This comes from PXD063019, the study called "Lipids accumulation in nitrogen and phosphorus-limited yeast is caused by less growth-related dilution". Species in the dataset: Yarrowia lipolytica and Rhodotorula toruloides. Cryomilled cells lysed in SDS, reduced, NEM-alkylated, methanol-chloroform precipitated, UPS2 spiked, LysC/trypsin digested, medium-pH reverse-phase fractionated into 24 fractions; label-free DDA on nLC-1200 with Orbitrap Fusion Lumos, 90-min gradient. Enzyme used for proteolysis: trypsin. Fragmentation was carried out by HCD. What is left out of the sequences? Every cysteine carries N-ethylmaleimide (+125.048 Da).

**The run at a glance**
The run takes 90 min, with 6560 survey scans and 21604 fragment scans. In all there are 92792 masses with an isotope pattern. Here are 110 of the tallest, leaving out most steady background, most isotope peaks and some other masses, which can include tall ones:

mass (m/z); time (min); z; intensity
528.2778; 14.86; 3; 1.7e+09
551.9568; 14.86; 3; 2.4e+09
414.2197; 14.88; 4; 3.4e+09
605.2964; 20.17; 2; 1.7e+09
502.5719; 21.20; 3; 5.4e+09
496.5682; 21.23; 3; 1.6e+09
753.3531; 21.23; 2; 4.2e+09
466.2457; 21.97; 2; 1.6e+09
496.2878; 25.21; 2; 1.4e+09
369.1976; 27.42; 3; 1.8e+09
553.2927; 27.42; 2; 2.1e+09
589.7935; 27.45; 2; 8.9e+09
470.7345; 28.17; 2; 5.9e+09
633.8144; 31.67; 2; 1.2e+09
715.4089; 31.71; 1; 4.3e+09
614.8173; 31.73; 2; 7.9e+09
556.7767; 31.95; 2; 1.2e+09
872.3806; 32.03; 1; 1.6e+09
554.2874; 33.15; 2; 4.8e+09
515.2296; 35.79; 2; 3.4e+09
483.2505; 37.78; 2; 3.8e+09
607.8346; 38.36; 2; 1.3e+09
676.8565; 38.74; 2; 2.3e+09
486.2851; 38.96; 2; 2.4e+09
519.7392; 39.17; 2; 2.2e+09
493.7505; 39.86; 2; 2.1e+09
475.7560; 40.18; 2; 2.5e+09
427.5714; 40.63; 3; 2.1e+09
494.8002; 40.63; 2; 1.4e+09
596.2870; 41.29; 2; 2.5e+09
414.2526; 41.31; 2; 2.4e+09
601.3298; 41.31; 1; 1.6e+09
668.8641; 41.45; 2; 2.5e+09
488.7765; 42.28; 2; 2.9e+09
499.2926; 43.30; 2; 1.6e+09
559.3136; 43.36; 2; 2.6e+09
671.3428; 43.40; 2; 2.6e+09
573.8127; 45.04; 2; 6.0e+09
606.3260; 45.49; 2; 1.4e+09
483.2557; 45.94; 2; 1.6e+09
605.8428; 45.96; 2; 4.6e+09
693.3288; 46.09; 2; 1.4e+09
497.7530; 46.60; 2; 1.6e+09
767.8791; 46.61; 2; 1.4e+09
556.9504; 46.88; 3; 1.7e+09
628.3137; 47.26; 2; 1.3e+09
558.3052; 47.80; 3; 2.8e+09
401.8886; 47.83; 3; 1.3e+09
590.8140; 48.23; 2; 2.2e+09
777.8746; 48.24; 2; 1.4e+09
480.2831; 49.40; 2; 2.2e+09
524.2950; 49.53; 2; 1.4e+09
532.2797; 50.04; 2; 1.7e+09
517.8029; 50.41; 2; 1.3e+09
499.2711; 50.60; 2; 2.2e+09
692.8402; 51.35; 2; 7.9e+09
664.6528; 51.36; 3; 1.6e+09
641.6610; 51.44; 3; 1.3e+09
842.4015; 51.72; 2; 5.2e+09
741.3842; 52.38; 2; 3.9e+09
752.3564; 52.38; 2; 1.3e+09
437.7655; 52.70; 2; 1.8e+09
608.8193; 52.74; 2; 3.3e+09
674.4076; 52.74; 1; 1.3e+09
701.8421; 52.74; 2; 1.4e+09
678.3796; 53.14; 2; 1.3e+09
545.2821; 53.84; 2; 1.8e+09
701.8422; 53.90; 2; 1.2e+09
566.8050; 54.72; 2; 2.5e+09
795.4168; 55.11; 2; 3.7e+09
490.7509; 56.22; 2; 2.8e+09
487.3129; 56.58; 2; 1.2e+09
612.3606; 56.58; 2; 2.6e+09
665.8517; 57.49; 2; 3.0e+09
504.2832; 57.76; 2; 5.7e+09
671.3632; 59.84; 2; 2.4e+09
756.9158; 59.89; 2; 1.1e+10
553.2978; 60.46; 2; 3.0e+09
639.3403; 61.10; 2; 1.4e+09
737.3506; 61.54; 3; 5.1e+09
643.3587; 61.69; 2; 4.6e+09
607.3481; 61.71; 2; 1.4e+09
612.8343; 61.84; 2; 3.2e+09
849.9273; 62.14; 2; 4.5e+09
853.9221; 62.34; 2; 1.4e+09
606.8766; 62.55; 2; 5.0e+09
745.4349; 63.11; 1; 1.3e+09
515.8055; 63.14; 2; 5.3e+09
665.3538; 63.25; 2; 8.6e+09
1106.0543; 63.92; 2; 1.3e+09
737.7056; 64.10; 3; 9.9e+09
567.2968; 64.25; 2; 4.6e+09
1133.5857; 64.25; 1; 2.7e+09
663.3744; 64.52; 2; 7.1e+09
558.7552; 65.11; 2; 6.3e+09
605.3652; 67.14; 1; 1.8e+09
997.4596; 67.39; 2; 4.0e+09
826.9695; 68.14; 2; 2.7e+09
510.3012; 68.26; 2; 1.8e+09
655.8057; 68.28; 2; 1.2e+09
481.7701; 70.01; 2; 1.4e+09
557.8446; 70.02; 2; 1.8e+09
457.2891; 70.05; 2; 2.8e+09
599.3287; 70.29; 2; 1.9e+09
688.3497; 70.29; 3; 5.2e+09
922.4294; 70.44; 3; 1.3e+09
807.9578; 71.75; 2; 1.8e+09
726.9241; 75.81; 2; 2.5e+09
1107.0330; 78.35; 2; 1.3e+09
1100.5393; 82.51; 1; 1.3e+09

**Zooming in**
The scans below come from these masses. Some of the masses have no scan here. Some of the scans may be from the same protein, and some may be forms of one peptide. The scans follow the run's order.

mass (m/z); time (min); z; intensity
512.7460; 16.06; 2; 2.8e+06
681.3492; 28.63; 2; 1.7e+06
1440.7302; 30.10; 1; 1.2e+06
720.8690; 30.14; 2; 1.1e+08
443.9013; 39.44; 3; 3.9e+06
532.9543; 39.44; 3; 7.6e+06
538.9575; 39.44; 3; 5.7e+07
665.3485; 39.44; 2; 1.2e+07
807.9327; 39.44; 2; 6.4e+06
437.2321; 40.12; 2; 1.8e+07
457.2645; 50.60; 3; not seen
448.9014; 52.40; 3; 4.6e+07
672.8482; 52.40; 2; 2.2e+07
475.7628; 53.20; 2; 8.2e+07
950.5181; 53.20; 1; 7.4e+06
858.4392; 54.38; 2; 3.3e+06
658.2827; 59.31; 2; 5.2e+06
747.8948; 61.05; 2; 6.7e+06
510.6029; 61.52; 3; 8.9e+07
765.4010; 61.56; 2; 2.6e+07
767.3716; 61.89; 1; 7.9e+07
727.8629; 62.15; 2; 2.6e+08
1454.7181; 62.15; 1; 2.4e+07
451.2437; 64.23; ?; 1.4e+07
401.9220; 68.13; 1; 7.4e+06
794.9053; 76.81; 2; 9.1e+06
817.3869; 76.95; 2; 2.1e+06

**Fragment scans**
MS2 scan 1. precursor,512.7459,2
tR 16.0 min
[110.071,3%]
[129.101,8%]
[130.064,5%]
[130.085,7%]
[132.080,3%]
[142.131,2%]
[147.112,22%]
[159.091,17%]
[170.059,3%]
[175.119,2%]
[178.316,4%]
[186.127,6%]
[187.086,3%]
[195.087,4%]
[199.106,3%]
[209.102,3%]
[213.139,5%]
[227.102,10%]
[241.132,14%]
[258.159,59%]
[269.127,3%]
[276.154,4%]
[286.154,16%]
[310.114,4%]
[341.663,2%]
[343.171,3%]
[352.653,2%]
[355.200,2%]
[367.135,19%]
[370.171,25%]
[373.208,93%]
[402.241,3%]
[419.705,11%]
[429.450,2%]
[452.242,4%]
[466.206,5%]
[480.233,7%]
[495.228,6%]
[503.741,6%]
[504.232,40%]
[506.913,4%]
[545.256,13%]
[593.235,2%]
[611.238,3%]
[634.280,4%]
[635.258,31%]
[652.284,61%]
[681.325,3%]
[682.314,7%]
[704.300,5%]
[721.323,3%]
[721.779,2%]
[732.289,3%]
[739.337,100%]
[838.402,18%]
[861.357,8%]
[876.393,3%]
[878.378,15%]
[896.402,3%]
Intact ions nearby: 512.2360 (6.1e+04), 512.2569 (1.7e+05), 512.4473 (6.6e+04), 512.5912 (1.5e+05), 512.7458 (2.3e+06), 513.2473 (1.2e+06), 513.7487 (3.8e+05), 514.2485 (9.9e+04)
Identified fragments:
* 147.112 = y1 +K
* 276.154 = y2 +E
* 373.208 = y3 +P
* 545.256 = y5 +GD
* 682.314 = y6 +H
* 341.663 = y6²⁺
* 739.337 = y7 +G
* 370.171 = y7²⁺
* 838.402 = y8 +V
* 419.705 = y8²⁺
* 286.154 = b2 +WV
* 343.171 = b3 +G
* 480.233 = b4 +H
* 269.127 = b5²⁺ +G
* 652.284 = b6 +D
* 878.378 = b8 +PE
* 129.101 = y1-H2O
* 130.085 = y1-NH3
* 355.200 = y3-H2O
* 721.323 = y7-H2O
* 258.159 = a2
* 452.242 = a4
* 503.741 = precursor-H2O²⁺
* 504.232 = precursor-NH3²⁺
* 195.087 = int. GH
* 199.106 = int. PE-CO
* 227.102 = int. PE
* 310.114 = int. HGD
* 367.135 = int. GHGD
* 110.071 = immonium H
* 159.091 = immonium W
ID: WVGHGDPEK, 99%
Protein: Ubiquitin carboxyl-terminal hydrolase (FGENESH: predicted gene_6.153, A0A0K3CFT2)

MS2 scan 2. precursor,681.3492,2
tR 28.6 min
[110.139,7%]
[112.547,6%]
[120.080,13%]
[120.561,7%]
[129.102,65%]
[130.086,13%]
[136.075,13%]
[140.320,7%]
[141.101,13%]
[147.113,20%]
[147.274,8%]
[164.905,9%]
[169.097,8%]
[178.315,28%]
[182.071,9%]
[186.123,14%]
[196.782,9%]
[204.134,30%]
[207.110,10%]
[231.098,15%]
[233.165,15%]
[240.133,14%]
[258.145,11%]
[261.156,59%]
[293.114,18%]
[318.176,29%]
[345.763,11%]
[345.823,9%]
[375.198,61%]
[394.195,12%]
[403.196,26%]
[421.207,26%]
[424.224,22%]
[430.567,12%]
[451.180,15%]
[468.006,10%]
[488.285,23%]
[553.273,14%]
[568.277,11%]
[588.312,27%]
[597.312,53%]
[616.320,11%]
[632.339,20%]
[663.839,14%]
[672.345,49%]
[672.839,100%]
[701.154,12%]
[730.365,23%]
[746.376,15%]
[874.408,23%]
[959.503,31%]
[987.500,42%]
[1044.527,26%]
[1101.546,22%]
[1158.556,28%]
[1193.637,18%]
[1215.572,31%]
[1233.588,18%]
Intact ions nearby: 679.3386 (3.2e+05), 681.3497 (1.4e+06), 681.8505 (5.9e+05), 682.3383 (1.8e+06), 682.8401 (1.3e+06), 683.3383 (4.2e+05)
Identified fragments:
* 147.113 = y1 +K
* 204.134 = y2 +G
* 261.156 = y3 +G
* 318.176 = y4 +G
* 375.198 = y5 +G
* 488.285 = y6 +L
* 632.339 = y8 +GS
* 746.376 = y9 +N
* 616.320 = b5
* 730.365 = b6 +N
* 394.195 = b7²⁺ +G
* 874.408 = b8 +S
* 987.500 = b9 +L
* 1044.527 = b10 +G
* 1101.546 = b11 +G
* 1158.556 = b12 +G
* 1215.572 = b13 +G
* 129.102 = y1-H2O
* 130.086 = y1-NH3
* 186.123 = y2-H2O
* 959.503 = a9
* 672.345 = precursor-H2O²⁺
* 672.839 = precursor-NH3²⁺
* 240.133 = int. GSL-H2O
* 258.145 = int. GSL
ID: RVSSWNGSLGGGGK, 99%
Protein: BY PROTMAP: gi|472586251|gb|EMS23779.1| Ras-related protein Rab-4B [Rhodosporidium toruloides NP11] gi|647397663|emb|CDR40890.1| RHTO0S05e08394g1_1 [Rhodosporidium toruloides] (FGENESH: predicted gene_12.204, A0A0K3CMH9)

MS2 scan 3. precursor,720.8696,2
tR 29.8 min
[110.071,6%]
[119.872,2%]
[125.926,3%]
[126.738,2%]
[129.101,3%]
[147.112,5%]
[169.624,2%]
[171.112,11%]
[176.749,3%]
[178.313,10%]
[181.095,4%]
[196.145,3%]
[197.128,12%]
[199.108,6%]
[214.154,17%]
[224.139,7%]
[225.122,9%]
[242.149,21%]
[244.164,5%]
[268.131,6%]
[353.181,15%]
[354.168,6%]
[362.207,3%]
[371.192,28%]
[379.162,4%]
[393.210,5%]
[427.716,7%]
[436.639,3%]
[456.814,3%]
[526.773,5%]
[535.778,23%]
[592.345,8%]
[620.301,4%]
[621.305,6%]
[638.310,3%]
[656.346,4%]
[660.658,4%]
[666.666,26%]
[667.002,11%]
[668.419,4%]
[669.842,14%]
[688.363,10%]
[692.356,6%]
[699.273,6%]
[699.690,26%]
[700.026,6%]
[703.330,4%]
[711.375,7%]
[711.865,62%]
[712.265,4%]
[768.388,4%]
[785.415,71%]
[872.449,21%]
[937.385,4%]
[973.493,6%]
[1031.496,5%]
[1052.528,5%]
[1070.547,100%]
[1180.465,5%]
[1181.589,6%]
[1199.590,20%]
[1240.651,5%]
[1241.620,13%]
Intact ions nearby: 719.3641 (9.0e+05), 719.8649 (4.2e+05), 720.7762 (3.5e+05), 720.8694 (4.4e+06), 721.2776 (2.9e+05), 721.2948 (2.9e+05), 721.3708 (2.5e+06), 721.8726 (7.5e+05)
Identified fragments:
* 147.112 = y1 +K
* 362.207 = y3 +TN
* 688.363 = y7
* 785.415 = y8 +P
* 393.210 = y8²⁺
* 872.449 = y9 +S
* 973.493 = y10 +T
* 1070.547 = y11 +P
* 535.778 = y11²⁺
* 1199.590 = y12 +E
* 242.149 = b2 +QL
* 371.192 = b3 +E
* 129.101 = y1-H2O
* 768.388 = y8-NH3
* 1052.528 = y11-H2O
* 526.773 = y11-H2O²⁺
* 1181.589 = y12-H2O
* 224.139 = b2-H2O
* 225.122 = b2-NH3
* 353.181 = b3-H2O
* 354.168 = b3-NH3
* 638.310 = b6-H2O
* 214.154 = a2
* 711.865 = precursor-H2O²⁺
* 171.112 = int. PT-CO
* 181.095 = int. PT-H2O
* 199.108 = int. PT
ID: QLEPTSPPGATTNK, 99%
Protein: TLC domain-domain containing protein (AAT19DRAFT_11391, A0A2S9ZWM6)

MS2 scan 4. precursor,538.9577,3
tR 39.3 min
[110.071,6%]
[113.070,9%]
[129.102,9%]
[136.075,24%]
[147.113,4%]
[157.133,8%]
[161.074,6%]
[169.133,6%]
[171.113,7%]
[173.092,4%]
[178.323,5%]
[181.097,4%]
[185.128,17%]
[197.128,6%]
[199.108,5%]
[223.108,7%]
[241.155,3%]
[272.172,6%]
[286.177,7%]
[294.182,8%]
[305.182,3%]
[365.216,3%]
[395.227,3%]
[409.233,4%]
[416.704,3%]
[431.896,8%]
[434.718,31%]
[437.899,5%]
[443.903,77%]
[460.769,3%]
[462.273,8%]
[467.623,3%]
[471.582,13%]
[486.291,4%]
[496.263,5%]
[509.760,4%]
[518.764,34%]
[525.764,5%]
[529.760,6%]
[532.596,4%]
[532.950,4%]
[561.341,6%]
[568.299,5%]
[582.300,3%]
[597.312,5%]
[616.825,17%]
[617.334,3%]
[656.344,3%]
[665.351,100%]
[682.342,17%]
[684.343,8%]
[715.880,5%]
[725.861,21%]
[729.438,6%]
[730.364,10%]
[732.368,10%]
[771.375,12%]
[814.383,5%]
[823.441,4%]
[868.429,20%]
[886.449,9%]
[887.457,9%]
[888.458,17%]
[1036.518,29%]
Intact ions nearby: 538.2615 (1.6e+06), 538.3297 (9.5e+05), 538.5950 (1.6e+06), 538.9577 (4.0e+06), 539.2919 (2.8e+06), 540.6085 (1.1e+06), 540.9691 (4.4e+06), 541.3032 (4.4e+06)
Identified fragments:
* 272.172 = y2 +PR
* 409.233 = y3 +H
* 496.263 = y4 +S
* 597.312 = y5 +T
* 684.343 = y6 +S
* 771.375 = y7 +S
* 868.429 = y8 +P
* 434.718 = y8²⁺
* 1036.518 = y10 +PA
* 518.764 = y10²⁺
* 568.299 = y11²⁺ +V
* 616.825 = y12²⁺ +P
* 665.351 = y13²⁺ +P
* 443.903 = y13³⁺
* 715.880 = y14²⁺ +T
* 185.128 = b2 +LA
* 286.177 = b3 +T
* 509.760 = y10-H2O²⁺
* 656.344 = y13-H2O²⁺
* 365.216 = b4-H2O
* 462.273 = b5-H2O
* 561.341 = b6-H2O
* 729.438 = b8-H2O
* 157.133 = a2
* 532.950 = precursor-H2O³⁺
* 169.133 = int. PV-CO
* 171.113 = int. TP-CO
* 173.092 = int. AT
* 181.097 = int. TP-H2O
* 197.128 = int. PV
* 199.108 = int. TP
* 294.182 = int. PPV
* 395.227 = int. TPPV
* 110.071 = immonium H
ID: LATPPVPAPSSTSHPR, 99%
Protein: FGENESH: predicted gene_8.231 protein (FGENESH: predicted gene_8.231, A0A0K3CJ44)

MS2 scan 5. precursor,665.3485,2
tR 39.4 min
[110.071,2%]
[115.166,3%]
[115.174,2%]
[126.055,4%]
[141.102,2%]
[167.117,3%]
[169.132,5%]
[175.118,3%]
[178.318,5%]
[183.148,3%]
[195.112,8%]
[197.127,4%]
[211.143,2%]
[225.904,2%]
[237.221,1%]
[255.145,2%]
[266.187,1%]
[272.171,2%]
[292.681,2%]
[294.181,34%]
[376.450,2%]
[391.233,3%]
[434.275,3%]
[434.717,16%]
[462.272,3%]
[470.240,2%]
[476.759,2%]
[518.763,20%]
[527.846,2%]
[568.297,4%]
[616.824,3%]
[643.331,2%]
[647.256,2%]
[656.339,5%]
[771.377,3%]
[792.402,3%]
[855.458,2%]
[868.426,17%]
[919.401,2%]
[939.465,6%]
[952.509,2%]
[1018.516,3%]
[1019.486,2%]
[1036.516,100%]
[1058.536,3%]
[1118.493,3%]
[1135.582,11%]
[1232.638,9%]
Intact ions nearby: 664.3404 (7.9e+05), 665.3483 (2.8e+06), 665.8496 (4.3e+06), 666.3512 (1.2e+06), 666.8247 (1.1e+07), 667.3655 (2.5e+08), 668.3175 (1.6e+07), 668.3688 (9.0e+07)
Relative to scan 4, the neutral mass is about 285.17 Da lighter. The two peak together, so the shorter may have broken off the longer in the ion source. Shared peaks include scan 4's y2, y7, y8, y8²⁺, y10, y10²⁺, y11²⁺ and y12²⁺.
Identified fragments:
* 175.118 = y1 +R
* 272.171 = y2 +P
* 771.377 = y7
* 868.426 = y8 +P
* 434.717 = y8²⁺
* 939.465 = y9 +A
* 470.240 = y9²⁺
* 1036.516 = y10 +P
* 518.763 = y10²⁺
* 1135.582 = y11 +V
* 568.297 = y11²⁺
* 1232.638 = y12 +P
* 616.824 = y12²⁺
* 195.112 = b2 +PP
* 294.181 = b3 +V
* 391.233 = b4 +P
* 462.272 = b5 +A
* 1058.536 = b11
* 255.145 = y2-NH3
* 1018.516 = y10-H2O
* 1019.486 = y10-NH3
* 167.117 = a2
* 266.187 = a3
* 434.275 = a5
* 656.339 = precursor-H2O²⁺
* 169.132 = int. PV-CO
* 197.127 = int. PV
* 110.071 = immonium H
ID: PPVPAPSSTSHPR, 99%
Protein: FGENESH: predicted gene_8.231 protein (FGENESH: predicted gene_8.231, A0A0K3CJ44)

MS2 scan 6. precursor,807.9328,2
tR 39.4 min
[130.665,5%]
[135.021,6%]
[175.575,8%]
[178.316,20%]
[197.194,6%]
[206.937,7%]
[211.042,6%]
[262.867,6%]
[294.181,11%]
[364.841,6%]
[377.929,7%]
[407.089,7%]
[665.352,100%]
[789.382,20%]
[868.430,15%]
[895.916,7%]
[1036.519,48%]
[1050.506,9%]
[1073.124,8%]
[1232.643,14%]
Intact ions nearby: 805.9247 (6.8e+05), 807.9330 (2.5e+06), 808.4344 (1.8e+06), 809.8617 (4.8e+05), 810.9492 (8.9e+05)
Same neutral mass as scan 4, in a different charge state and at about the same time. Recurring here: scan 4's y8, y10 and y13²⁺.
Identified fragments:
* 868.430 = y8
* 1036.519 = y10 +PA
* 1232.643 = y12 +PV
* 665.352 = y13²⁺ +P
* 294.181 = int. PPV
ID: LATPPVPAPSSTSHPR, 90%
Protein: FGENESH: predicted gene_8.231 protein (FGENESH: predicted gene_8.231, A0A0K3CJ44)

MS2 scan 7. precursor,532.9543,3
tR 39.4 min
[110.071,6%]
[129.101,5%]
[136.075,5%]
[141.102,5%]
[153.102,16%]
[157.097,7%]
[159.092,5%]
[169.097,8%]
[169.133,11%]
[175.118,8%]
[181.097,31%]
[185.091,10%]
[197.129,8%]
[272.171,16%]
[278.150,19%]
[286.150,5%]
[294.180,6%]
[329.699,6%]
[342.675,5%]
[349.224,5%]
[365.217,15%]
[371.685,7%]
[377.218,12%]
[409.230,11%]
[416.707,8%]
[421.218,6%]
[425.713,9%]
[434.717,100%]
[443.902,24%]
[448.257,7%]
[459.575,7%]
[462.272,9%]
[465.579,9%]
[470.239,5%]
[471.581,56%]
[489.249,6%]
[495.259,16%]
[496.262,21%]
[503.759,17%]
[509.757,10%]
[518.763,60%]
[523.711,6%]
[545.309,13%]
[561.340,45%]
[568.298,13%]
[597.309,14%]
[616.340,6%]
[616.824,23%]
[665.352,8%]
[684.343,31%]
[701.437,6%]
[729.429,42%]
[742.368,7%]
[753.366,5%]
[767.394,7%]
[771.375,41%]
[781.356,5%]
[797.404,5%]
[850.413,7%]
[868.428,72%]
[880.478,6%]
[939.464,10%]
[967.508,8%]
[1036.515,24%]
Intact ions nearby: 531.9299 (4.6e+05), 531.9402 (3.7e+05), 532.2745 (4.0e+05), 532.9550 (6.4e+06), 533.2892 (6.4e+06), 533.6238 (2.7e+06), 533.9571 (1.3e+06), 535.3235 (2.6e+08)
Relative to scan 6, this peptide measures about 18.01 Da lighter. The peaks in common include scan 6's y8, y10 and y13²⁺.
Identified fragments:
* 175.118 = y1 +R
* 272.171 = y2 +P
* 409.230 = y3 +H
* 496.262 = y4 +S
* 597.309 = y5 +T
* 684.343 = y6 +S
* 342.675 = y6²⁺
* 771.375 = y7 +S
* 868.428 = y8 +P
* 434.717 = y8²⁺
* 939.464 = y9 +A
* 470.239 = y9²⁺
* 1036.515 = y10 +P
* 518.763 = y10²⁺
* 568.298 = y11²⁺ +V
* 616.824 = y12²⁺ +P
* 665.352 = y13²⁺ +P
* 443.902 = y13³⁺
* 471.581 = y14³⁺ +T[-18.0106]
* 495.259 = y15³⁺ +A
* 365.217 = b4
* 462.272 = b5 +P
* 561.340 = b6 +V
* 729.429 = b8 +PA
* 753.366 = y7-H2O
* 850.413 = y8-H2O
* 425.713 = y8-H2O²⁺
* 509.757 = y10-H2O²⁺
* 701.437 = a8
* 141.102 = int. PA-CO
* 153.102 = int. T[-18.0106]P-CO
* 157.097 = int. PS-CO
* 169.097 = int. PA
* 169.133 = int. PV-CO
* 181.097 = int. T[-18.0106]P
* 185.091 = int. PS
* 197.129 = int. PV
* 278.150 = int. T[-18.0106]PP
* 294.180 = int. PPV
* 377.218 = int. T[-18.0106]PPV
* 110.071 = immonium H
ID: LAT[-18.0106]PPVPAPSSTSHPR, 85% / something else, 15%
Protein: FGENESH: predicted gene_8.231 protein (FGENESH: predicted gene_8.231, A0A0K3CJ44)

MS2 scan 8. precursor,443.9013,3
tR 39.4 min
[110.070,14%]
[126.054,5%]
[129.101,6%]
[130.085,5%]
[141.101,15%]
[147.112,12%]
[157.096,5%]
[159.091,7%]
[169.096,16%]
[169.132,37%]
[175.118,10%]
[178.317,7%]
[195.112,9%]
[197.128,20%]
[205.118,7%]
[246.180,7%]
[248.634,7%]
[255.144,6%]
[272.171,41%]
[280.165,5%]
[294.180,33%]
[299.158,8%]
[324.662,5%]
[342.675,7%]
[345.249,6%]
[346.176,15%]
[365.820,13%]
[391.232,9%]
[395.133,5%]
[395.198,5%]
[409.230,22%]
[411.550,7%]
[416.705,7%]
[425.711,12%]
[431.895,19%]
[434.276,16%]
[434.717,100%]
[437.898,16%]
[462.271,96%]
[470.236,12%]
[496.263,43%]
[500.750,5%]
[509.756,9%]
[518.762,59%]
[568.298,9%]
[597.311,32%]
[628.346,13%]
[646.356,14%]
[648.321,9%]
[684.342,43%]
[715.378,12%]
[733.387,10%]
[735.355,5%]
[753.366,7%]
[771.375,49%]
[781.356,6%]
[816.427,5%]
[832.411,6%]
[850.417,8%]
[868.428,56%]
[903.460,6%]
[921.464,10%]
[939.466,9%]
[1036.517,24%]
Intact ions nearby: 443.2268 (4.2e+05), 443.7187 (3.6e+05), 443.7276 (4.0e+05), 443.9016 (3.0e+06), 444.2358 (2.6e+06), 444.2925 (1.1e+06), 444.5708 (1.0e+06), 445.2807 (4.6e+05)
Same neutral mass as scan 5, in a different charge state and at about the same time. Recurring here: scan 5's y7, y8, y8²⁺, y9, y9²⁺, y10, y10²⁺ and y11²⁺.
Identified fragments:
* 175.118 = y1 +R
* 272.171 = y2 +P
* 409.230 = y3 +H
* 205.118 = y3²⁺
* 496.263 = y4 +S
* 248.634 = y4²⁺
* 597.311 = y5 +T
* 299.158 = y5²⁺
* 684.342 = y6 +S
* 342.675 = y6²⁺
* 771.375 = y7 +S
* 868.428 = y8 +P
* 434.717 = y8²⁺
* 939.466 = y9 +A
* 470.236 = y9²⁺
* 1036.517 = y10 +P
* 518.762 = y10²⁺
* 346.176 = y10³⁺
* 568.298 = y11²⁺ +V
* 411.550 = y12³⁺ +P
* 195.112 = b2 +PP
* 294.180 = b3 +V
* 391.232 = b4 +P
* 462.271 = b5 +A
* 646.356 = b7 +PS
* 733.387 = b8 +S
* 921.464 = b10 +TS
* 255.144 = y2-NH3
* 753.366 = y7-H2O
* 850.417 = y8-H2O
* 425.711 = y8-H2O²⁺
* 509.756 = y10-H2O²⁺
* 628.346 = b7-H2O
* 715.378 = b8-H2O
* 816.427 = b9-H2O
* 903.460 = b10-H2O
* 434.276 = a5
* 437.898 = precursor-H2O³⁺
* 141.101 = int. PA-CO
* 169.096 = int. PA
* 169.132 = int. PV-CO
* 197.128 = int. PV
* 110.070 = immonium H
ID: PPVPAPSSTSHPR, 99%
Protein: FGENESH: predicted gene_8.231 protein (FGENESH: predicted gene_8.231, A0A0K3CJ44)

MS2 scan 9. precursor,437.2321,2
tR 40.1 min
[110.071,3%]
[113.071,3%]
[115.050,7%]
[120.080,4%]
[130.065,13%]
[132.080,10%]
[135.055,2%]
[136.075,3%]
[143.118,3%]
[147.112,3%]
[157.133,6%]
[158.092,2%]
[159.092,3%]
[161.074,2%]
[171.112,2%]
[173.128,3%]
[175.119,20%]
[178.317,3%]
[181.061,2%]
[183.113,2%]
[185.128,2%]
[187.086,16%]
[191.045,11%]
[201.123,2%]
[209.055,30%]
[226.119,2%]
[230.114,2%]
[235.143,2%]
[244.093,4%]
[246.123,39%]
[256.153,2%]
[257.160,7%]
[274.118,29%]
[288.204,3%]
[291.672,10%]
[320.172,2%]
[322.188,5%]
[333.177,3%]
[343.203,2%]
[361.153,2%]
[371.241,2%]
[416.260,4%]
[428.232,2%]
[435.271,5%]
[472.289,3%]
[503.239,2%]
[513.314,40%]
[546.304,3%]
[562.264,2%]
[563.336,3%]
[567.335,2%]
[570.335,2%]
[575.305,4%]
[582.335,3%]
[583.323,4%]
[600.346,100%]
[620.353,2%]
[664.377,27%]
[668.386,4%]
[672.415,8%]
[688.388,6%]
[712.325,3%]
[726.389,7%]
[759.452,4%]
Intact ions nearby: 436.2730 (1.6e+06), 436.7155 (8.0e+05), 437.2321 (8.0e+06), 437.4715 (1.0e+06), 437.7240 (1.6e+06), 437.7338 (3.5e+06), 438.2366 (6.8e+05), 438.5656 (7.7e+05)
Identified fragments:
* 175.119 = y1 +R
* 288.204 = y2 +L
* 416.260 = y3 +Q
* 513.314 = y4 +P
* 257.160 = y4²⁺
* 600.346 = y5 +S
* 274.118 = b2 +SW
* 361.153 = b3 +S
* 158.092 = y1-NH3
* 582.335 = y5-H2O
* 583.323 = y5-NH3
* 291.672 = y5-H2O²⁺
* 246.123 = a2
* 226.119 = int. PQ
* 159.092 = immonium W
ID: SWSPQLR, 98%
Protein: FGENESH: predicted gene_8.231 protein (FGENESH: predicted gene_8.231, A0A0K3CJ44)

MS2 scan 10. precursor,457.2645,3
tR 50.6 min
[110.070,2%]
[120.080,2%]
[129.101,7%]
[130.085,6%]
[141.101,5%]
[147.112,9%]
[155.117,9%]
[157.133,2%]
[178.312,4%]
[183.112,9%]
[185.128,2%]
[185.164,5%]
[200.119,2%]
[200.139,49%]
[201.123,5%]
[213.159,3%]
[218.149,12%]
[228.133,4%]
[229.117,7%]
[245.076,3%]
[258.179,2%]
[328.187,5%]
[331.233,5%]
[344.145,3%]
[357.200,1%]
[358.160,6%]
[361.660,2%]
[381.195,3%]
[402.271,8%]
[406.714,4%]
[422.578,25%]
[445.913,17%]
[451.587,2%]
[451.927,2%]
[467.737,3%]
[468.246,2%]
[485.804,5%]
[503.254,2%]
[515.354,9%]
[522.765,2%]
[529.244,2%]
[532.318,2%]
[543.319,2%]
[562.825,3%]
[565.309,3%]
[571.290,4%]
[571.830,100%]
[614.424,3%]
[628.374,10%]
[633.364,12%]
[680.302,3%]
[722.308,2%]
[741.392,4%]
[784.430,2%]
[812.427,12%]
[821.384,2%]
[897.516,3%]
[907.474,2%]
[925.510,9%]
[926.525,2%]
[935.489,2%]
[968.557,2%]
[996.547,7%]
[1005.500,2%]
Identified fragments:
* 147.112 = y1 +K
* 218.149 = y2 +A
* 331.233 = y3 +L
* 402.271 = y4 +A
* 515.354 = y5 +L
* 258.179 = y5²⁺
* 614.424 = y6 +V
* 485.804 = y9²⁺ +REA
* 543.319 = y10²⁺ +D
* 571.830 = y11²⁺ +G
* 628.374 = y12²⁺ +I
* 228.133 = b2 +NI
* 129.101 = y1-H2O
* 130.085 = y1-NH3
* 201.123 = y2-NH3
* 562.825 = y11-H2O²⁺
* 200.139 = a2
* 451.587 = precursor-NH3³⁺
* 157.133 = int. LA-CO
* 185.128 = int. LA
* 185.164 = int. VL-CO
* 213.159 = int. VL
ID: NIGDREAVLALAK, 99%
Protein: Deoxyhypusine hydroxylase (FGENESH: predicted gene_1.104, A0A0K3C5X8)

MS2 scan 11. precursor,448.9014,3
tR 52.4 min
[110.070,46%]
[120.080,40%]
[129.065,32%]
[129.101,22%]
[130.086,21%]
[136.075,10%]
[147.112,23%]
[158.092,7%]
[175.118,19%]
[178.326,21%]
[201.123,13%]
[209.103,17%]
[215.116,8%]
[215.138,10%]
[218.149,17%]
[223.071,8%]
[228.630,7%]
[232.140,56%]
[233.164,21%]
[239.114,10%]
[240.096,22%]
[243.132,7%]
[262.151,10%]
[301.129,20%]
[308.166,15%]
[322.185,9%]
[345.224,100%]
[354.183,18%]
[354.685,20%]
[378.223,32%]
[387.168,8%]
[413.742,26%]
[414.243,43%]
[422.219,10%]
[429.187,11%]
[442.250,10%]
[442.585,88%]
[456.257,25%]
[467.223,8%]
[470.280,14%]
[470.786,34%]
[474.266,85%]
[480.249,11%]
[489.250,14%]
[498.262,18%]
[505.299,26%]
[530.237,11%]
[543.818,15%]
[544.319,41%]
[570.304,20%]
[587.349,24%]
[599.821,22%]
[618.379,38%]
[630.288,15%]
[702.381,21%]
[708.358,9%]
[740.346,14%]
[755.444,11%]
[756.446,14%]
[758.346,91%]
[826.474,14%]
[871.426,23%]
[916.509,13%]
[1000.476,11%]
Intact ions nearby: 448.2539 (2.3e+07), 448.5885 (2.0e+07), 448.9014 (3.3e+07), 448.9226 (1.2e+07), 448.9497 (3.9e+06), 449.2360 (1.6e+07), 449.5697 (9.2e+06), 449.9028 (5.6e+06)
Identified fragments:
* 175.118 = y1 +R
* 232.140 = y2 +G
* 345.224 = y3 +I
* 474.266 = y4 +E
* 587.349 = y5 +L
* 702.381 = y6 +D
* 916.509 = y8 +TL
* 129.065 = b2 +GA
* 429.187 = b4 +YH
* 530.237 = b5 +T
* 758.346 = b7 +LD
* 871.426 = b8 +L
* 1000.476 = b9 +E
* 158.092 = y1-NH3
* 215.116 = y2-NH3
* 456.257 = y4-H2O
* 228.630 = y4-H2O²⁺
* 215.138 = int. TL
* 239.114 = int. HT
* 243.132 = int. LE
* 301.129 = int. YH
* 467.223 = int. HTLD
* 110.070 = immonium H
* 136.075 = immonium Y
ID: GAYHTLDLEIGR, 99%
Protein: Protein DOM34 homolog (FGENESH: predicted gene_9.359, A0A0K3CKD3)
Likely interfering peptide: QQFIAHLSSLAK/3 at m/z 448.25, with y1 147.112, y2 218.149, y5 505.299, y6 618.379, y7 755.444, y8 826.474

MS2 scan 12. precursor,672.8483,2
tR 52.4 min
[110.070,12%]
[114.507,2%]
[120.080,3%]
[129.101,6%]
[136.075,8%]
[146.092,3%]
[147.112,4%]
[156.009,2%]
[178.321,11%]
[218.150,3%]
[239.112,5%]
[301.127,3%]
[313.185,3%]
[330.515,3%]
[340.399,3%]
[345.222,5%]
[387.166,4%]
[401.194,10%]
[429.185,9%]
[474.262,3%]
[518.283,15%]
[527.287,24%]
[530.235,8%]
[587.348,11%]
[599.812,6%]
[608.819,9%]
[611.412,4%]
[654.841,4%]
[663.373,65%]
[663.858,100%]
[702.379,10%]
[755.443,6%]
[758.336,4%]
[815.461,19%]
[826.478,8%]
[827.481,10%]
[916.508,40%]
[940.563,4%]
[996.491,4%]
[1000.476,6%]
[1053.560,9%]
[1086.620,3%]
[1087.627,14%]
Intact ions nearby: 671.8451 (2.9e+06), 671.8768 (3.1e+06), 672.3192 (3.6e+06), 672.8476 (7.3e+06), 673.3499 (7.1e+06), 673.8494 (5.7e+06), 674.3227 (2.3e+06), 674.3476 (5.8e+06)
Same neutral mass as scan 11, at another charge and at about the same time. Shared peaks include that scan's b5, b7, b9, y3, y4, y5, y6 and y8.
Identified fragments:
* 345.222 = y3 +IGR
* 474.262 = y4 +E
* 587.348 = y5 +L
* 702.379 = y6 +D
* 815.461 = y7 +L
* 916.508 = y8 +T
* 1053.560 = y9 +H
* 527.287 = y9²⁺
* 608.819 = y10²⁺ +Y
* 429.185 = b4
* 530.235 = b5 +T
* 758.336 = b7 +LD
* 1000.476 = b9 +LE
* 518.283 = y9-H2O²⁺
* 599.812 = y10-H2O²⁺
* 401.194 = a4
* 239.112 = int. HT
* 301.127 = int. YH
* 110.070 = immonium H
* 136.075 = immonium Y
ID: GAYHTLDLEIGR, 99%
Protein: Protein DOM34 homolog (FGENESH: predicted gene_9.359, A0A0K3CKD3)

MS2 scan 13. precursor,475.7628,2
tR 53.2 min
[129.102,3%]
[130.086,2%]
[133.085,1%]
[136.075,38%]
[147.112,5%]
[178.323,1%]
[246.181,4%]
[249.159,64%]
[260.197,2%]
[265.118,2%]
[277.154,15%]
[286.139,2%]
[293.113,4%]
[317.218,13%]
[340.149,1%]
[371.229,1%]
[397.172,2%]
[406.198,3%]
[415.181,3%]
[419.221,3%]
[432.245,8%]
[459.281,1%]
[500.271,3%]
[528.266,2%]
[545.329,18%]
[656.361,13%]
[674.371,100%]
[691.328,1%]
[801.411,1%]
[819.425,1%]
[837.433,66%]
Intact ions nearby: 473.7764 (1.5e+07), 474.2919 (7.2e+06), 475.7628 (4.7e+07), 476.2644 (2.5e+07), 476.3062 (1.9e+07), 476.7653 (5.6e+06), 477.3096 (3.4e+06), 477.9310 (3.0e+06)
Identified fragments:
* 147.112 = y1 +K
* 260.197 = y2 +L
* 317.218 = y3 +G
* 432.245 = y4 +D
* 545.329 = y5 +L
* 674.371 = y6 +E
* 837.433 = y7 +Y
* 419.221 = y7²⁺
* 277.154 = b2 +LY
* 406.198 = b3 +E
* 691.328 = b6 +LDG
* 129.102 = y1-H2O
* 130.086 = y1-NH3
* 656.361 = y6-H2O
* 819.425 = y7-H2O
* 249.159 = a2
* 265.118 = int. YE-CO
* 286.139 = int. LDG
* 293.113 = int. YE
* 415.181 = int. ELDG
* 136.075 = immonium Y
ID: LYELDGLK, 99%
Protein: Ubiquitin carboxyl-terminal hydrolase (FGENESH: predicted gene_6.153, A0A0K3CFT2)

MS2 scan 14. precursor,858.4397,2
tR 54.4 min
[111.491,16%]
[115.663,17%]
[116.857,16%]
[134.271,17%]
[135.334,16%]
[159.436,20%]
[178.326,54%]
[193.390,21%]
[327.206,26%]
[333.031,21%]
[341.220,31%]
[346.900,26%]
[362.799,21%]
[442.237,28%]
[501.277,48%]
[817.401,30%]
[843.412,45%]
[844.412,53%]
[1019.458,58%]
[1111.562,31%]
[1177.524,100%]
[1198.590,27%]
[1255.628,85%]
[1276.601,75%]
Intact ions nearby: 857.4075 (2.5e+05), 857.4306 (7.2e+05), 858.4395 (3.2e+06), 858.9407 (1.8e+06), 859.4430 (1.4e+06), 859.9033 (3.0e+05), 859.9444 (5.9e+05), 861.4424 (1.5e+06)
Identified fragments:
* 501.277 = y4
* 817.401 = y7 +GQM
* 1019.458 = y9 +SD
* 1177.524 = y11 +SA
* 1276.601 = y12 +V
* 341.220 = b4
* 1198.590 = b13-NH3
ID: GGIIVVSASDGQMPQTR, 90%
Protein: Elongation factor Tu (FGENESH: predicted gene_8.421, A0A0K3CJK3)

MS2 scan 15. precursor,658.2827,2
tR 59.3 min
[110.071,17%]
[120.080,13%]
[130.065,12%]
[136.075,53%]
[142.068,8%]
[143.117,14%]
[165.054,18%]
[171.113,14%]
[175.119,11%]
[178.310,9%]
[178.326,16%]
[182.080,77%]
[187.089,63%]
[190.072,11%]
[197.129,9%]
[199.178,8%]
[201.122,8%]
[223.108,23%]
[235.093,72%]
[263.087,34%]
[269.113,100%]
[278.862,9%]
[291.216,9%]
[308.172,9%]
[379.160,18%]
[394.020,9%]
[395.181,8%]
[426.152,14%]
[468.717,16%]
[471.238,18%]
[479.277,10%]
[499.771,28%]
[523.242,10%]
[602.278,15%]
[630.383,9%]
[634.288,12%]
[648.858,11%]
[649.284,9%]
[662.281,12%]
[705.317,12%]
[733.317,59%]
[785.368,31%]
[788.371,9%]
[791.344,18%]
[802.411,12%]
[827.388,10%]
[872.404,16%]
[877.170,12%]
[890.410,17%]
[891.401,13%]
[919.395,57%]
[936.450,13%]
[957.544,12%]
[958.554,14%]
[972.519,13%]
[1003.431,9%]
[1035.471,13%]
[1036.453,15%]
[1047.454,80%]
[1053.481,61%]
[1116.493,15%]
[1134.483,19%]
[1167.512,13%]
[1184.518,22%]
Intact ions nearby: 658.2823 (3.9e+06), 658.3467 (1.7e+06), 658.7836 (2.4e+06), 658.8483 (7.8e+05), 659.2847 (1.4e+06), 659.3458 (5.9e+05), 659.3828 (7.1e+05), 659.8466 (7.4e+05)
Identified fragments:
* 182.080 = y1 +Y
* 269.113 = y2 +S
* 791.344 = y6
* 890.410 = y7 +V
* 1053.481 = y8 +Y
* 1184.518 = y9 +M
* 263.087 = b2 +MM
* 426.152 = b3 +Y
* 662.281 = b5 +VH
* 733.317 = b6 +A
* 919.395 = b7 +W
* 1047.454 = b8 +Q
* 1134.483 = b9 +S
* 379.160 = y3-H2O
* 872.404 = y7-H2O
* 1035.471 = y8-H2O
* 1036.453 = y8-NH3
* 235.093 = a2
* 634.288 = a5
* 705.317 = a6
* 891.401 = a7
* 649.284 = precursor-H2O²⁺
* 308.172 = int. VHA
* 395.181 = int. HAW
* 471.238 = int. YVHA
* 523.242 = int. HAWQ
* 110.071 = immonium H
* 136.075 = immonium Y
ID: MMYVHAWQSY, 99%
Protein: BY PROTMAP: gi|472587037|gb|EMS24536.1| pseudouridine synthase [Rhodosporidium toruloides NP11] (FGENESH: predicted gene_2.358, A0A0K3C8Y5)

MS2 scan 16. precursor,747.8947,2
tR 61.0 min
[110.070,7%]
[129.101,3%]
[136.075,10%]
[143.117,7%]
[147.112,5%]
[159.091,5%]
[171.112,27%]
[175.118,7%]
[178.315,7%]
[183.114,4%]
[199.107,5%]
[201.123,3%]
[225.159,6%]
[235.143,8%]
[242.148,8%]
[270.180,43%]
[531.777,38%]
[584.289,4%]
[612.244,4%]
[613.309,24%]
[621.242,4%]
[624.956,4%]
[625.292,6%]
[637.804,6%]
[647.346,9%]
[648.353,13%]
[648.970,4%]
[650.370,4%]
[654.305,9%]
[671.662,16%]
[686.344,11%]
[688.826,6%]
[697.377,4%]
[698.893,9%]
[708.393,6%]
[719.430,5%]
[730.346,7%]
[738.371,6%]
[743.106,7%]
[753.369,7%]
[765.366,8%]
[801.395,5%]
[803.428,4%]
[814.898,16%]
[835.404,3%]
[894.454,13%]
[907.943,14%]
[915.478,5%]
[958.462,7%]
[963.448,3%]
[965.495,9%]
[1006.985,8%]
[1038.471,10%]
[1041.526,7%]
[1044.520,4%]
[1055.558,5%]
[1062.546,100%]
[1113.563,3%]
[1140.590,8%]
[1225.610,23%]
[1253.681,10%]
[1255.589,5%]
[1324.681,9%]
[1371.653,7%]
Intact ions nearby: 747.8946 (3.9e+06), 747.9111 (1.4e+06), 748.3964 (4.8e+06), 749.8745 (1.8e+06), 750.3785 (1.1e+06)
Identified fragments:
* 147.112 = y1 +K
* 708.393 = y6
* 894.454 = y8 +GE
* 965.495 = y9 +A
* 1062.546 = y10 +P
* 531.777 = y10²⁺
* 1225.610 = y11 +Y
* 613.309 = y11²⁺
* 1324.681 = y12 +V
* 171.112 = b2 +AV
* 270.180 = b3 +V
* 129.101 = y1-H2O
* 143.117 = a2
* 136.075 = immonium Y
ID: AVVYPAGELGEVYK, 99%
Protein: BY PROTMAP: gi|472587037|gb|EMS24536.1| pseudouridine synthase [Rhodosporidium toruloides NP11] (FGENESH: predicted gene_2.358, A0A0K3C8Y5)

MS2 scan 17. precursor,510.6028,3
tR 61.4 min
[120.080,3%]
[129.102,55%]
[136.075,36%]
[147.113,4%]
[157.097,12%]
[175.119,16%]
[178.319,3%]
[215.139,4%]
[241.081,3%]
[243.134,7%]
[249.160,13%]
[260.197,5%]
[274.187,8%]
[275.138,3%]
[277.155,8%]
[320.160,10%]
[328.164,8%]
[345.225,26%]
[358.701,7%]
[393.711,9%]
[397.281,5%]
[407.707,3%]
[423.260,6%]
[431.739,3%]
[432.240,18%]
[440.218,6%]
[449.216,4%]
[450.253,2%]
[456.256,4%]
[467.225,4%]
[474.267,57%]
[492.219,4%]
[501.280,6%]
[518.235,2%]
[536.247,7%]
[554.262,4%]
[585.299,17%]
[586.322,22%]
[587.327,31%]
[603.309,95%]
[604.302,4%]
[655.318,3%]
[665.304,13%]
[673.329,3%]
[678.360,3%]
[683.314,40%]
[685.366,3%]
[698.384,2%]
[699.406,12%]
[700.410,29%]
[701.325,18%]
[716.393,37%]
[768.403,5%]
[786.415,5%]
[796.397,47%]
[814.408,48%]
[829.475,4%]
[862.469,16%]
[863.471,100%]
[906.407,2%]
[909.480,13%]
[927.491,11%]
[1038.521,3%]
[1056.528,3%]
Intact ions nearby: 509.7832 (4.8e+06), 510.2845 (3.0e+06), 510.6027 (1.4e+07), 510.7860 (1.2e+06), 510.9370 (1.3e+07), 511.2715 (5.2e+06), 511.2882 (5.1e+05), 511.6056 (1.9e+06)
Identified fragments:
* 175.119 = y1 +R
* 274.187 = y2 +V
* 345.225 = y3 +A
* 474.267 = y4 +E
* 603.309 = y5 +E
* 716.393 = y6 +L
* 358.701 = y6²⁺
* 829.475 = y7 +L
* 467.225 = b4
* 554.262 = b5 +S
* 701.325 = b6 +F
* 814.408 = b7 +L
* 407.707 = b7²⁺
* 927.491 = b8 +L
* 1056.528 = b9 +E
* 456.256 = y4-H2O
* 585.299 = y5-H2O
* 698.384 = y6-H2O
* 449.216 = b4-H2O
* 536.247 = b5-H2O
* 683.314 = b6-H2O
* 796.397 = b7-H2O
* 909.480 = b8-H2O
* 1038.521 = b9-H2O
* 673.329 = a6
* 786.415 = a7
* 215.139 = int. LE-CO
* 243.134 = int. LE
* 120.080 = immonium F
ID: ETVHSFLLEEAVR, 99%
Protein: Protein DOM34 homolog (FGENESH: predicted gene_9.359, A0A0K3CKD3)

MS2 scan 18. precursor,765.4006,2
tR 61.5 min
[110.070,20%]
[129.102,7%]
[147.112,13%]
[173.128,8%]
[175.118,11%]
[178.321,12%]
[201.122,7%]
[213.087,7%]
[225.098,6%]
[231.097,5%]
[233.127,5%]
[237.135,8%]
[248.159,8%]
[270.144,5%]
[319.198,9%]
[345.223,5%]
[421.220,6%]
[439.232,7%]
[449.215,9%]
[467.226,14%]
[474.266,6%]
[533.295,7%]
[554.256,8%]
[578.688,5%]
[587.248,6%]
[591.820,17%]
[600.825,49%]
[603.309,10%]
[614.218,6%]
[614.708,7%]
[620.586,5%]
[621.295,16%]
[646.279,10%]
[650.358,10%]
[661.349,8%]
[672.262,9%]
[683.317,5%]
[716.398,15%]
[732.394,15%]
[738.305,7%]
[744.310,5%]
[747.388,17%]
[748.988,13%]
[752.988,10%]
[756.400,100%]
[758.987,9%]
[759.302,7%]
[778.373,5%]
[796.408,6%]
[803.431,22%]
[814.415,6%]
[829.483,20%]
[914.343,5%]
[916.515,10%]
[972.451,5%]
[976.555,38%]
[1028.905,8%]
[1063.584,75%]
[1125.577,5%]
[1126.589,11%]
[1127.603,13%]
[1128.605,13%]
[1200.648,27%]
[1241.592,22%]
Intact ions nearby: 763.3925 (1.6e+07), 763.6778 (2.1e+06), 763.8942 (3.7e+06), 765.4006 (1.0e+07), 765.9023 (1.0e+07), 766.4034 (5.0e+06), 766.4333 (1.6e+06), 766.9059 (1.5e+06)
The same neutral mass as scan 17, in a different charge state and at about the same time. Recurring here: that scan's b5, b7, y1, y3, y4, y5, y6 and y7.
Identified fragments:
* 175.118 = y1 +R
* 345.223 = y3 +AV
* 474.266 = y4 +E
* 603.309 = y5 +E
* 716.398 = y6 +L
* 829.483 = y7 +L
* 976.555 = y8 +F
* 1063.584 = y9 +S
* 1200.648 = y10 +H
* 600.825 = y10²⁺
* 650.358 = y11²⁺ +V
* 231.097 = b2 +ET
* 467.226 = b4 +VH
* 554.256 = b5 +S
* 814.415 = b7 +FL
* 591.820 = y10-H2O²⁺
* 213.087 = b2-H2O
* 449.215 = b4-H2O
* 683.317 = b6-H2O
* 796.408 = b7-H2O
* 439.232 = a4
* 756.400 = precursor-H2O²⁺
* 173.128 = int. TV-CO
* 201.122 = int. TV
* 225.098 = int. HS
* 237.135 = int. VH
* 110.070 = immonium H
ID: ETVHSFLLEEAVR, 99%
Protein: Protein DOM34 homolog (FGENESH: predicted gene_9.359, A0A0K3CKD3)

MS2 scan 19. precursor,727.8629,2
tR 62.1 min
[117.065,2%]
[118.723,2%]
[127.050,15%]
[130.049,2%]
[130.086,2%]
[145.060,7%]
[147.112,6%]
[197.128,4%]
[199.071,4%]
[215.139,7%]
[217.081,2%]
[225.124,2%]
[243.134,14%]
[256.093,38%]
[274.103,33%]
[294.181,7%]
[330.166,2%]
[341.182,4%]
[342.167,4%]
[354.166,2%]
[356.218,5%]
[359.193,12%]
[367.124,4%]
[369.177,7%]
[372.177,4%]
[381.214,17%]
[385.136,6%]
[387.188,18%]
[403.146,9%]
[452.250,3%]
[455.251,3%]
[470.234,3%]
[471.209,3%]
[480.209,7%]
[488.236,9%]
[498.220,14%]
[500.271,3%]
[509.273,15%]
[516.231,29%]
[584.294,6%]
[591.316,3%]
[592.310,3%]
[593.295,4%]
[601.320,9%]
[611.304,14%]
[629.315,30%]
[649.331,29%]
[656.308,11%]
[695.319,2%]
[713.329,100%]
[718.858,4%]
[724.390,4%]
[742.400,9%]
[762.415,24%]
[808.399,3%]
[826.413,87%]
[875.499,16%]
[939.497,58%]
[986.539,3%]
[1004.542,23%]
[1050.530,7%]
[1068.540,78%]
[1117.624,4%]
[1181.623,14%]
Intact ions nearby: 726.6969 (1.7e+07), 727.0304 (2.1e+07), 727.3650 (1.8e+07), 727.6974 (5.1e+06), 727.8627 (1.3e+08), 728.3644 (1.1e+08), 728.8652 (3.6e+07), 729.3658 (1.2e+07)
Identified fragments:
* 147.112 = y1 +K
* 294.181 = y2 +F
* 381.214 = y3 +S
* 452.250 = y4 +A
* 509.273 = y5 +G
* 656.308 = y6 +M[+15.9949]
* 713.329 = y7 +G
* 826.413 = y8 +I
* 939.497 = y9 +I
* 1068.540 = y10 +E
* 1181.623 = y11 +I
* 591.316 = y11²⁺
* 145.060 = b2 +GS
* 274.103 = b3 +E
* 387.188 = b4 +I
* 516.231 = b5 +E
* 629.315 = b6 +I
* 742.400 = b7 +I
* 130.086 = y1-NH3
* 592.310 = y6-CH4SO
* 649.331 = y7-CH4SO
* 695.319 = y7-H2O
* 762.415 = y8-CH4SO
* 808.399 = y8-H2O
* 875.499 = y9-CH4SO
* 1004.542 = y10-CH4SO
* 1050.530 = y10-H2O
* 1117.624 = y11-CH4SO
* 127.050 = b2-H2O
* 256.093 = b3-H2O
* 369.177 = b4-H2O
* 498.220 = b5-H2O
* 611.304 = b6-H2O
* 724.390 = b7-H2O
* 117.065 = a2
* 359.193 = a4
* 488.236 = a5
* 601.320 = a6
* 718.858 = precursor-H2O²⁺
* 199.071 = int. SE-H2O
* 215.139 = int. EI-CO
* 217.081 = int. SE
* 225.124 = int. EI-H2O
* 243.134 = int. EI
* 330.166 = int. SEI
* 354.166 = int. EIE-H2O
* 356.218 = int. IEI
* 372.177 = int. EIE
ID: GSEIEIIGM[+15.9949]GASFK, 99%
Protein: Elongation factor Tu (FGENESH: predicted gene_8.421, A0A0K3CJK3)

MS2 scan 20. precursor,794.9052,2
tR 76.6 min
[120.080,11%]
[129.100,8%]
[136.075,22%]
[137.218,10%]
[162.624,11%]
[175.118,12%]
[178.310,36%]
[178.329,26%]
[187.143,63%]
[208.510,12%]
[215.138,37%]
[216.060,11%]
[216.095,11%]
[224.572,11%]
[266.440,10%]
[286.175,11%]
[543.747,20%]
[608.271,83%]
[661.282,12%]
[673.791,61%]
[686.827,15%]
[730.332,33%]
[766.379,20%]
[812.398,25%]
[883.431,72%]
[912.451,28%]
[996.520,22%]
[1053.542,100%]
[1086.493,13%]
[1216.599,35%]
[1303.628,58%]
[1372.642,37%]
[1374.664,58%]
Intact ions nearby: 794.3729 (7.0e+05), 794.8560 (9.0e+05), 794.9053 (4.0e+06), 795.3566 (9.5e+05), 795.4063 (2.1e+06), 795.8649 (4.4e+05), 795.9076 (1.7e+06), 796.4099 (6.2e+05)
Identified fragments:
* 175.118 = y1 +R
* 812.398 = y6
* 883.431 = y7 +A
* 996.520 = y8 +I
* 1053.542 = y9 +G
* 1216.599 = y10 +Y
* 1303.628 = y11 +S
* 1374.664 = y12 +A
* 215.138 = b2 +TL
* 286.175 = b3 +A
* 187.143 = a2
* 136.075 = immonium Y
ID: TLASYGIAEYMTIR, 99%
Protein: Tubulin-folding cofactor B (FGENESH: predicted gene_16.106, A0A0K3CNL0)

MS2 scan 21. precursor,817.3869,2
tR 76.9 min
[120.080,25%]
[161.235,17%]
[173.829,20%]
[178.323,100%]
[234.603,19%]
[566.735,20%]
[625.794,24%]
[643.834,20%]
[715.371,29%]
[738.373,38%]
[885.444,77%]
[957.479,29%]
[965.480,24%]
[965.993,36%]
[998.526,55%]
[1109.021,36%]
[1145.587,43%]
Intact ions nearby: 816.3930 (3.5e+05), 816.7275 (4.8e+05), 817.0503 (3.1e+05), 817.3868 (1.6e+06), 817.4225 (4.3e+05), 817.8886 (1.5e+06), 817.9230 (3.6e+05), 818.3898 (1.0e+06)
Identified fragments:
* 738.373 = y7
* 885.444 = y8 +F
* 998.526 = y9 +I
* 1145.587 = y10 +F
* 120.080 = immonium F
ID: MGANDFIFANASTFK, 90%
Protein: DNA mismatch repair protein (FGENESH: predicted gene_2.288, A0A0K3C8R2)

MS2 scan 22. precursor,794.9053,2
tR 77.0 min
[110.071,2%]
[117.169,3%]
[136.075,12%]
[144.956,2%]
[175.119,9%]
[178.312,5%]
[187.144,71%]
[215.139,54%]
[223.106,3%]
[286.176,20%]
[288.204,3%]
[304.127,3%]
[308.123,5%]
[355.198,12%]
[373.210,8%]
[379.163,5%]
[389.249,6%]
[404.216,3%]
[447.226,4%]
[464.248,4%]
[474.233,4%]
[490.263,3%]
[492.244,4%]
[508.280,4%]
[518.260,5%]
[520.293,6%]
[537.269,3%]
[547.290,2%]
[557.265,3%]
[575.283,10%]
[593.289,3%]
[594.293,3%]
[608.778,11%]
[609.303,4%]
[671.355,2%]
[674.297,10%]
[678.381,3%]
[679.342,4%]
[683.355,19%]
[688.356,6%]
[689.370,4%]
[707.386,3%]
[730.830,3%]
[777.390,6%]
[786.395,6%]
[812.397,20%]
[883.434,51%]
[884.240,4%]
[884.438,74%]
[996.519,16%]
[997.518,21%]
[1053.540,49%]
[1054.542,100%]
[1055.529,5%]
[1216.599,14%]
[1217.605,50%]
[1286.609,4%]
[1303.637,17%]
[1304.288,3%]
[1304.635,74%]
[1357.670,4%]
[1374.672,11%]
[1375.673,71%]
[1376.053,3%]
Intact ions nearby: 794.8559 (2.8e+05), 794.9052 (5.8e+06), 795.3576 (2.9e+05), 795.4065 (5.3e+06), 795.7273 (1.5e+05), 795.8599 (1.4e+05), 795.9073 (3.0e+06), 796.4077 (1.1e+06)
The same precursor as scan 20 and at about the same time. Recurring here: scan 20's y1, y6, y7, y8, y9, y10, y11 and y12.
Identified fragments:
* 175.119 = y1 +R
* 288.204 = y2 +I
* 389.249 = y3 +T
* 520.293 = y4 +M
* 683.355 = y5 +Y
* 812.397 = y6 +E
* 883.434 = y7 +A
* 996.519 = y8 +I
* 1053.540 = y9 +G
* 1216.599 = y10 +Y
* 1303.637 = y11 +S
* 1374.672 = y12 +A
* 215.139 = b2 +TL
* 286.176 = b3 +A
* 373.210 = b4 +S
* 593.289 = b6 +YG
* 1286.609 = y11-NH3
* 355.198 = b4-H2O
* 518.260 = b5-H2O
* 575.283 = b6-H2O
* 187.144 = a2
* 786.395 = precursor-NH3²⁺
* 308.123 = int. SYG
* 379.163 = int. ASYG
* 136.075 = immonium Y
ID: TLASYGIAEYMTIR, 99%
Protein: Tubulin-folding cofactor B (FGENESH: predicted gene_16.106, A0A0K3CNL0)

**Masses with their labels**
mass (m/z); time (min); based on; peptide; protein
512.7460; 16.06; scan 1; WVGHGDPEK; Ubiquitin carboxyl-terminal hydrolase (A0A0K3CFT2)
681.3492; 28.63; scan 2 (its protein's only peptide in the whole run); RVSSWNGSLGGGGK; BY PROTMAP: gi|472586251|gb|EMS23779.1| Ras-related protein Rab-4B [Rhodosporidium toruloides NP11] gi|647397663|emb|CDR40890.1| RHTO0S05e08394g1_1 [Rhodosporidium toruloides] (A0A0K3CMH9) (rests on one peptide)
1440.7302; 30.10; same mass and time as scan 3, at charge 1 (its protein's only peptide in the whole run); QLEPTSPPGATTNK; TLC domain-domain containing protein (A0A2S9ZWM6) (rests on one peptide)
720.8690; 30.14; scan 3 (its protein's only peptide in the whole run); QLEPTSPPGATTNK; TLC domain-domain containing protein (A0A2S9ZWM6) (rests on one peptide)
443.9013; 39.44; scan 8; PPVPAPSSTSHPR; FGENESH: predicted gene_8.231 protein (A0A0K3CJ44)
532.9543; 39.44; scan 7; LAT[-18.0106]PPVPAPSSTSHPR; FGENESH: predicted gene_8.231 protein (A0A0K3CJ44)
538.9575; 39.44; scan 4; LATPPVPAPSSTSHPR; FGENESH: predicted gene_8.231 protein (A0A0K3CJ44)
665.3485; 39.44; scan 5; PPVPAPSSTSHPR; FGENESH: predicted gene_8.231 protein (A0A0K3CJ44)
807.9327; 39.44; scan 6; LATPPVPAPSSTSHPR; FGENESH: predicted gene_8.231 protein (A0A0K3CJ44)
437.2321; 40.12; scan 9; SWSPQLR; FGENESH: predicted gene_8.231 protein (A0A0K3CJ44)
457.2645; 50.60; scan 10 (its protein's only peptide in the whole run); NIGDREAVLALAK; Deoxyhypusine hydroxylase (A0A0K3C5X8) (rests on one peptide)
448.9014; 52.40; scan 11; GAYHTLDLEIGR; Protein DOM34 homolog (A0A0K3CKD3)
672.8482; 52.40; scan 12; GAYHTLDLEIGR; Protein DOM34 homolog (A0A0K3CKD3)
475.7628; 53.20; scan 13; LYELDGLK; Ubiquitin carboxyl-terminal hydrolase (A0A0K3CFT2)
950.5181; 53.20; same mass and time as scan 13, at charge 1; LYELDGLK; Ubiquitin carboxyl-terminal hydrolase (A0A0K3CFT2)
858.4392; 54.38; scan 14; GGIIVVSASDGQMPQTR; Elongation factor Tu (A0A0K3CJK3)
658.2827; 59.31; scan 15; MMYVHAWQSY; BY PROTMAP: gi|472587037|gb|EMS24536.1| pseudouridine synthase [Rhodosporidium toruloides NP11] (A0A0K3C8Y5)
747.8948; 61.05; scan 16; AVVYPAGELGEVYK; BY PROTMAP: gi|472587037|gb|EMS24536.1| pseudouridine synthase [Rhodosporidium toruloides NP11] (A0A0K3C8Y5)
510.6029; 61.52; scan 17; ETVHSFLLEEAVR; Protein DOM34 homolog (A0A0K3CKD3)
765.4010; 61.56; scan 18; ETVHSFLLEEAVR; Protein DOM34 homolog (A0A0K3CKD3)
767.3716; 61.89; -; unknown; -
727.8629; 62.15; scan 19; GSEIEIIGM[+15.9949]GASFK; Elongation factor Tu (A0A0K3CJK3)
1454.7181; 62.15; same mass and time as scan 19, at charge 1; GSEIEIIGM[+15.9949]GASFK; Elongation factor Tu (A0A0K3CJK3)
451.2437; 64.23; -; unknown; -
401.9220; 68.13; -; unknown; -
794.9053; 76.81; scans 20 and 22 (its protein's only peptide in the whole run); TLASYGIAEYMTIR; Tubulin-folding cofactor B (A0A0K3CNL0) (rests on one peptide)
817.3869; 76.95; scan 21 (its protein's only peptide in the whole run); MGANDFIFANASTFK; DNA mismatch repair protein (A0A0K3C8R2) (rests on one peptide)

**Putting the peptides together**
- Scans 1 and 13: 2 peptides of Ubiquitin carboxyl-terminal hydrolase (FGENESH: predicted gene_6.153, A0A0K3CFT2). These scans cover residues 57-65 and 176-183 of its 328 residues.
- Scans 4, 5, 6, 7, 8 and 9: 3 peptides of FGENESH: predicted gene_8.231 protein (FGENESH: predicted gene_8.231, A0A0K3CJ44). These scans cover residues 212-227 and 1058-1064 of its 1976 residues.
- Scans 11, 12, 17 and 18: 2 peptides of Protein DOM34 homolog (FGENESH: predicted gene_9.359, A0A0K3CKD3). These scans cover residues 126-137 and 248-260 of its 433 residues.
- Scans 14 and 19: 2 peptides of Elongation factor Tu (FGENESH: predicted gene_8.421, A0A0K3CJK3). These scans cover residues 164-180 and 305-318 of its 464 residues.
- Scans 15 and 16: 2 peptides of BY PROTMAP: gi|472587037|gb|EMS24536.1| pseudouridine synthase [Rhodosporidium toruloides NP11] (FGENESH: predicted gene_2.358, A0A0K3C8Y5). These scans cover residues 546-555 and 663-676 of its 812 residues.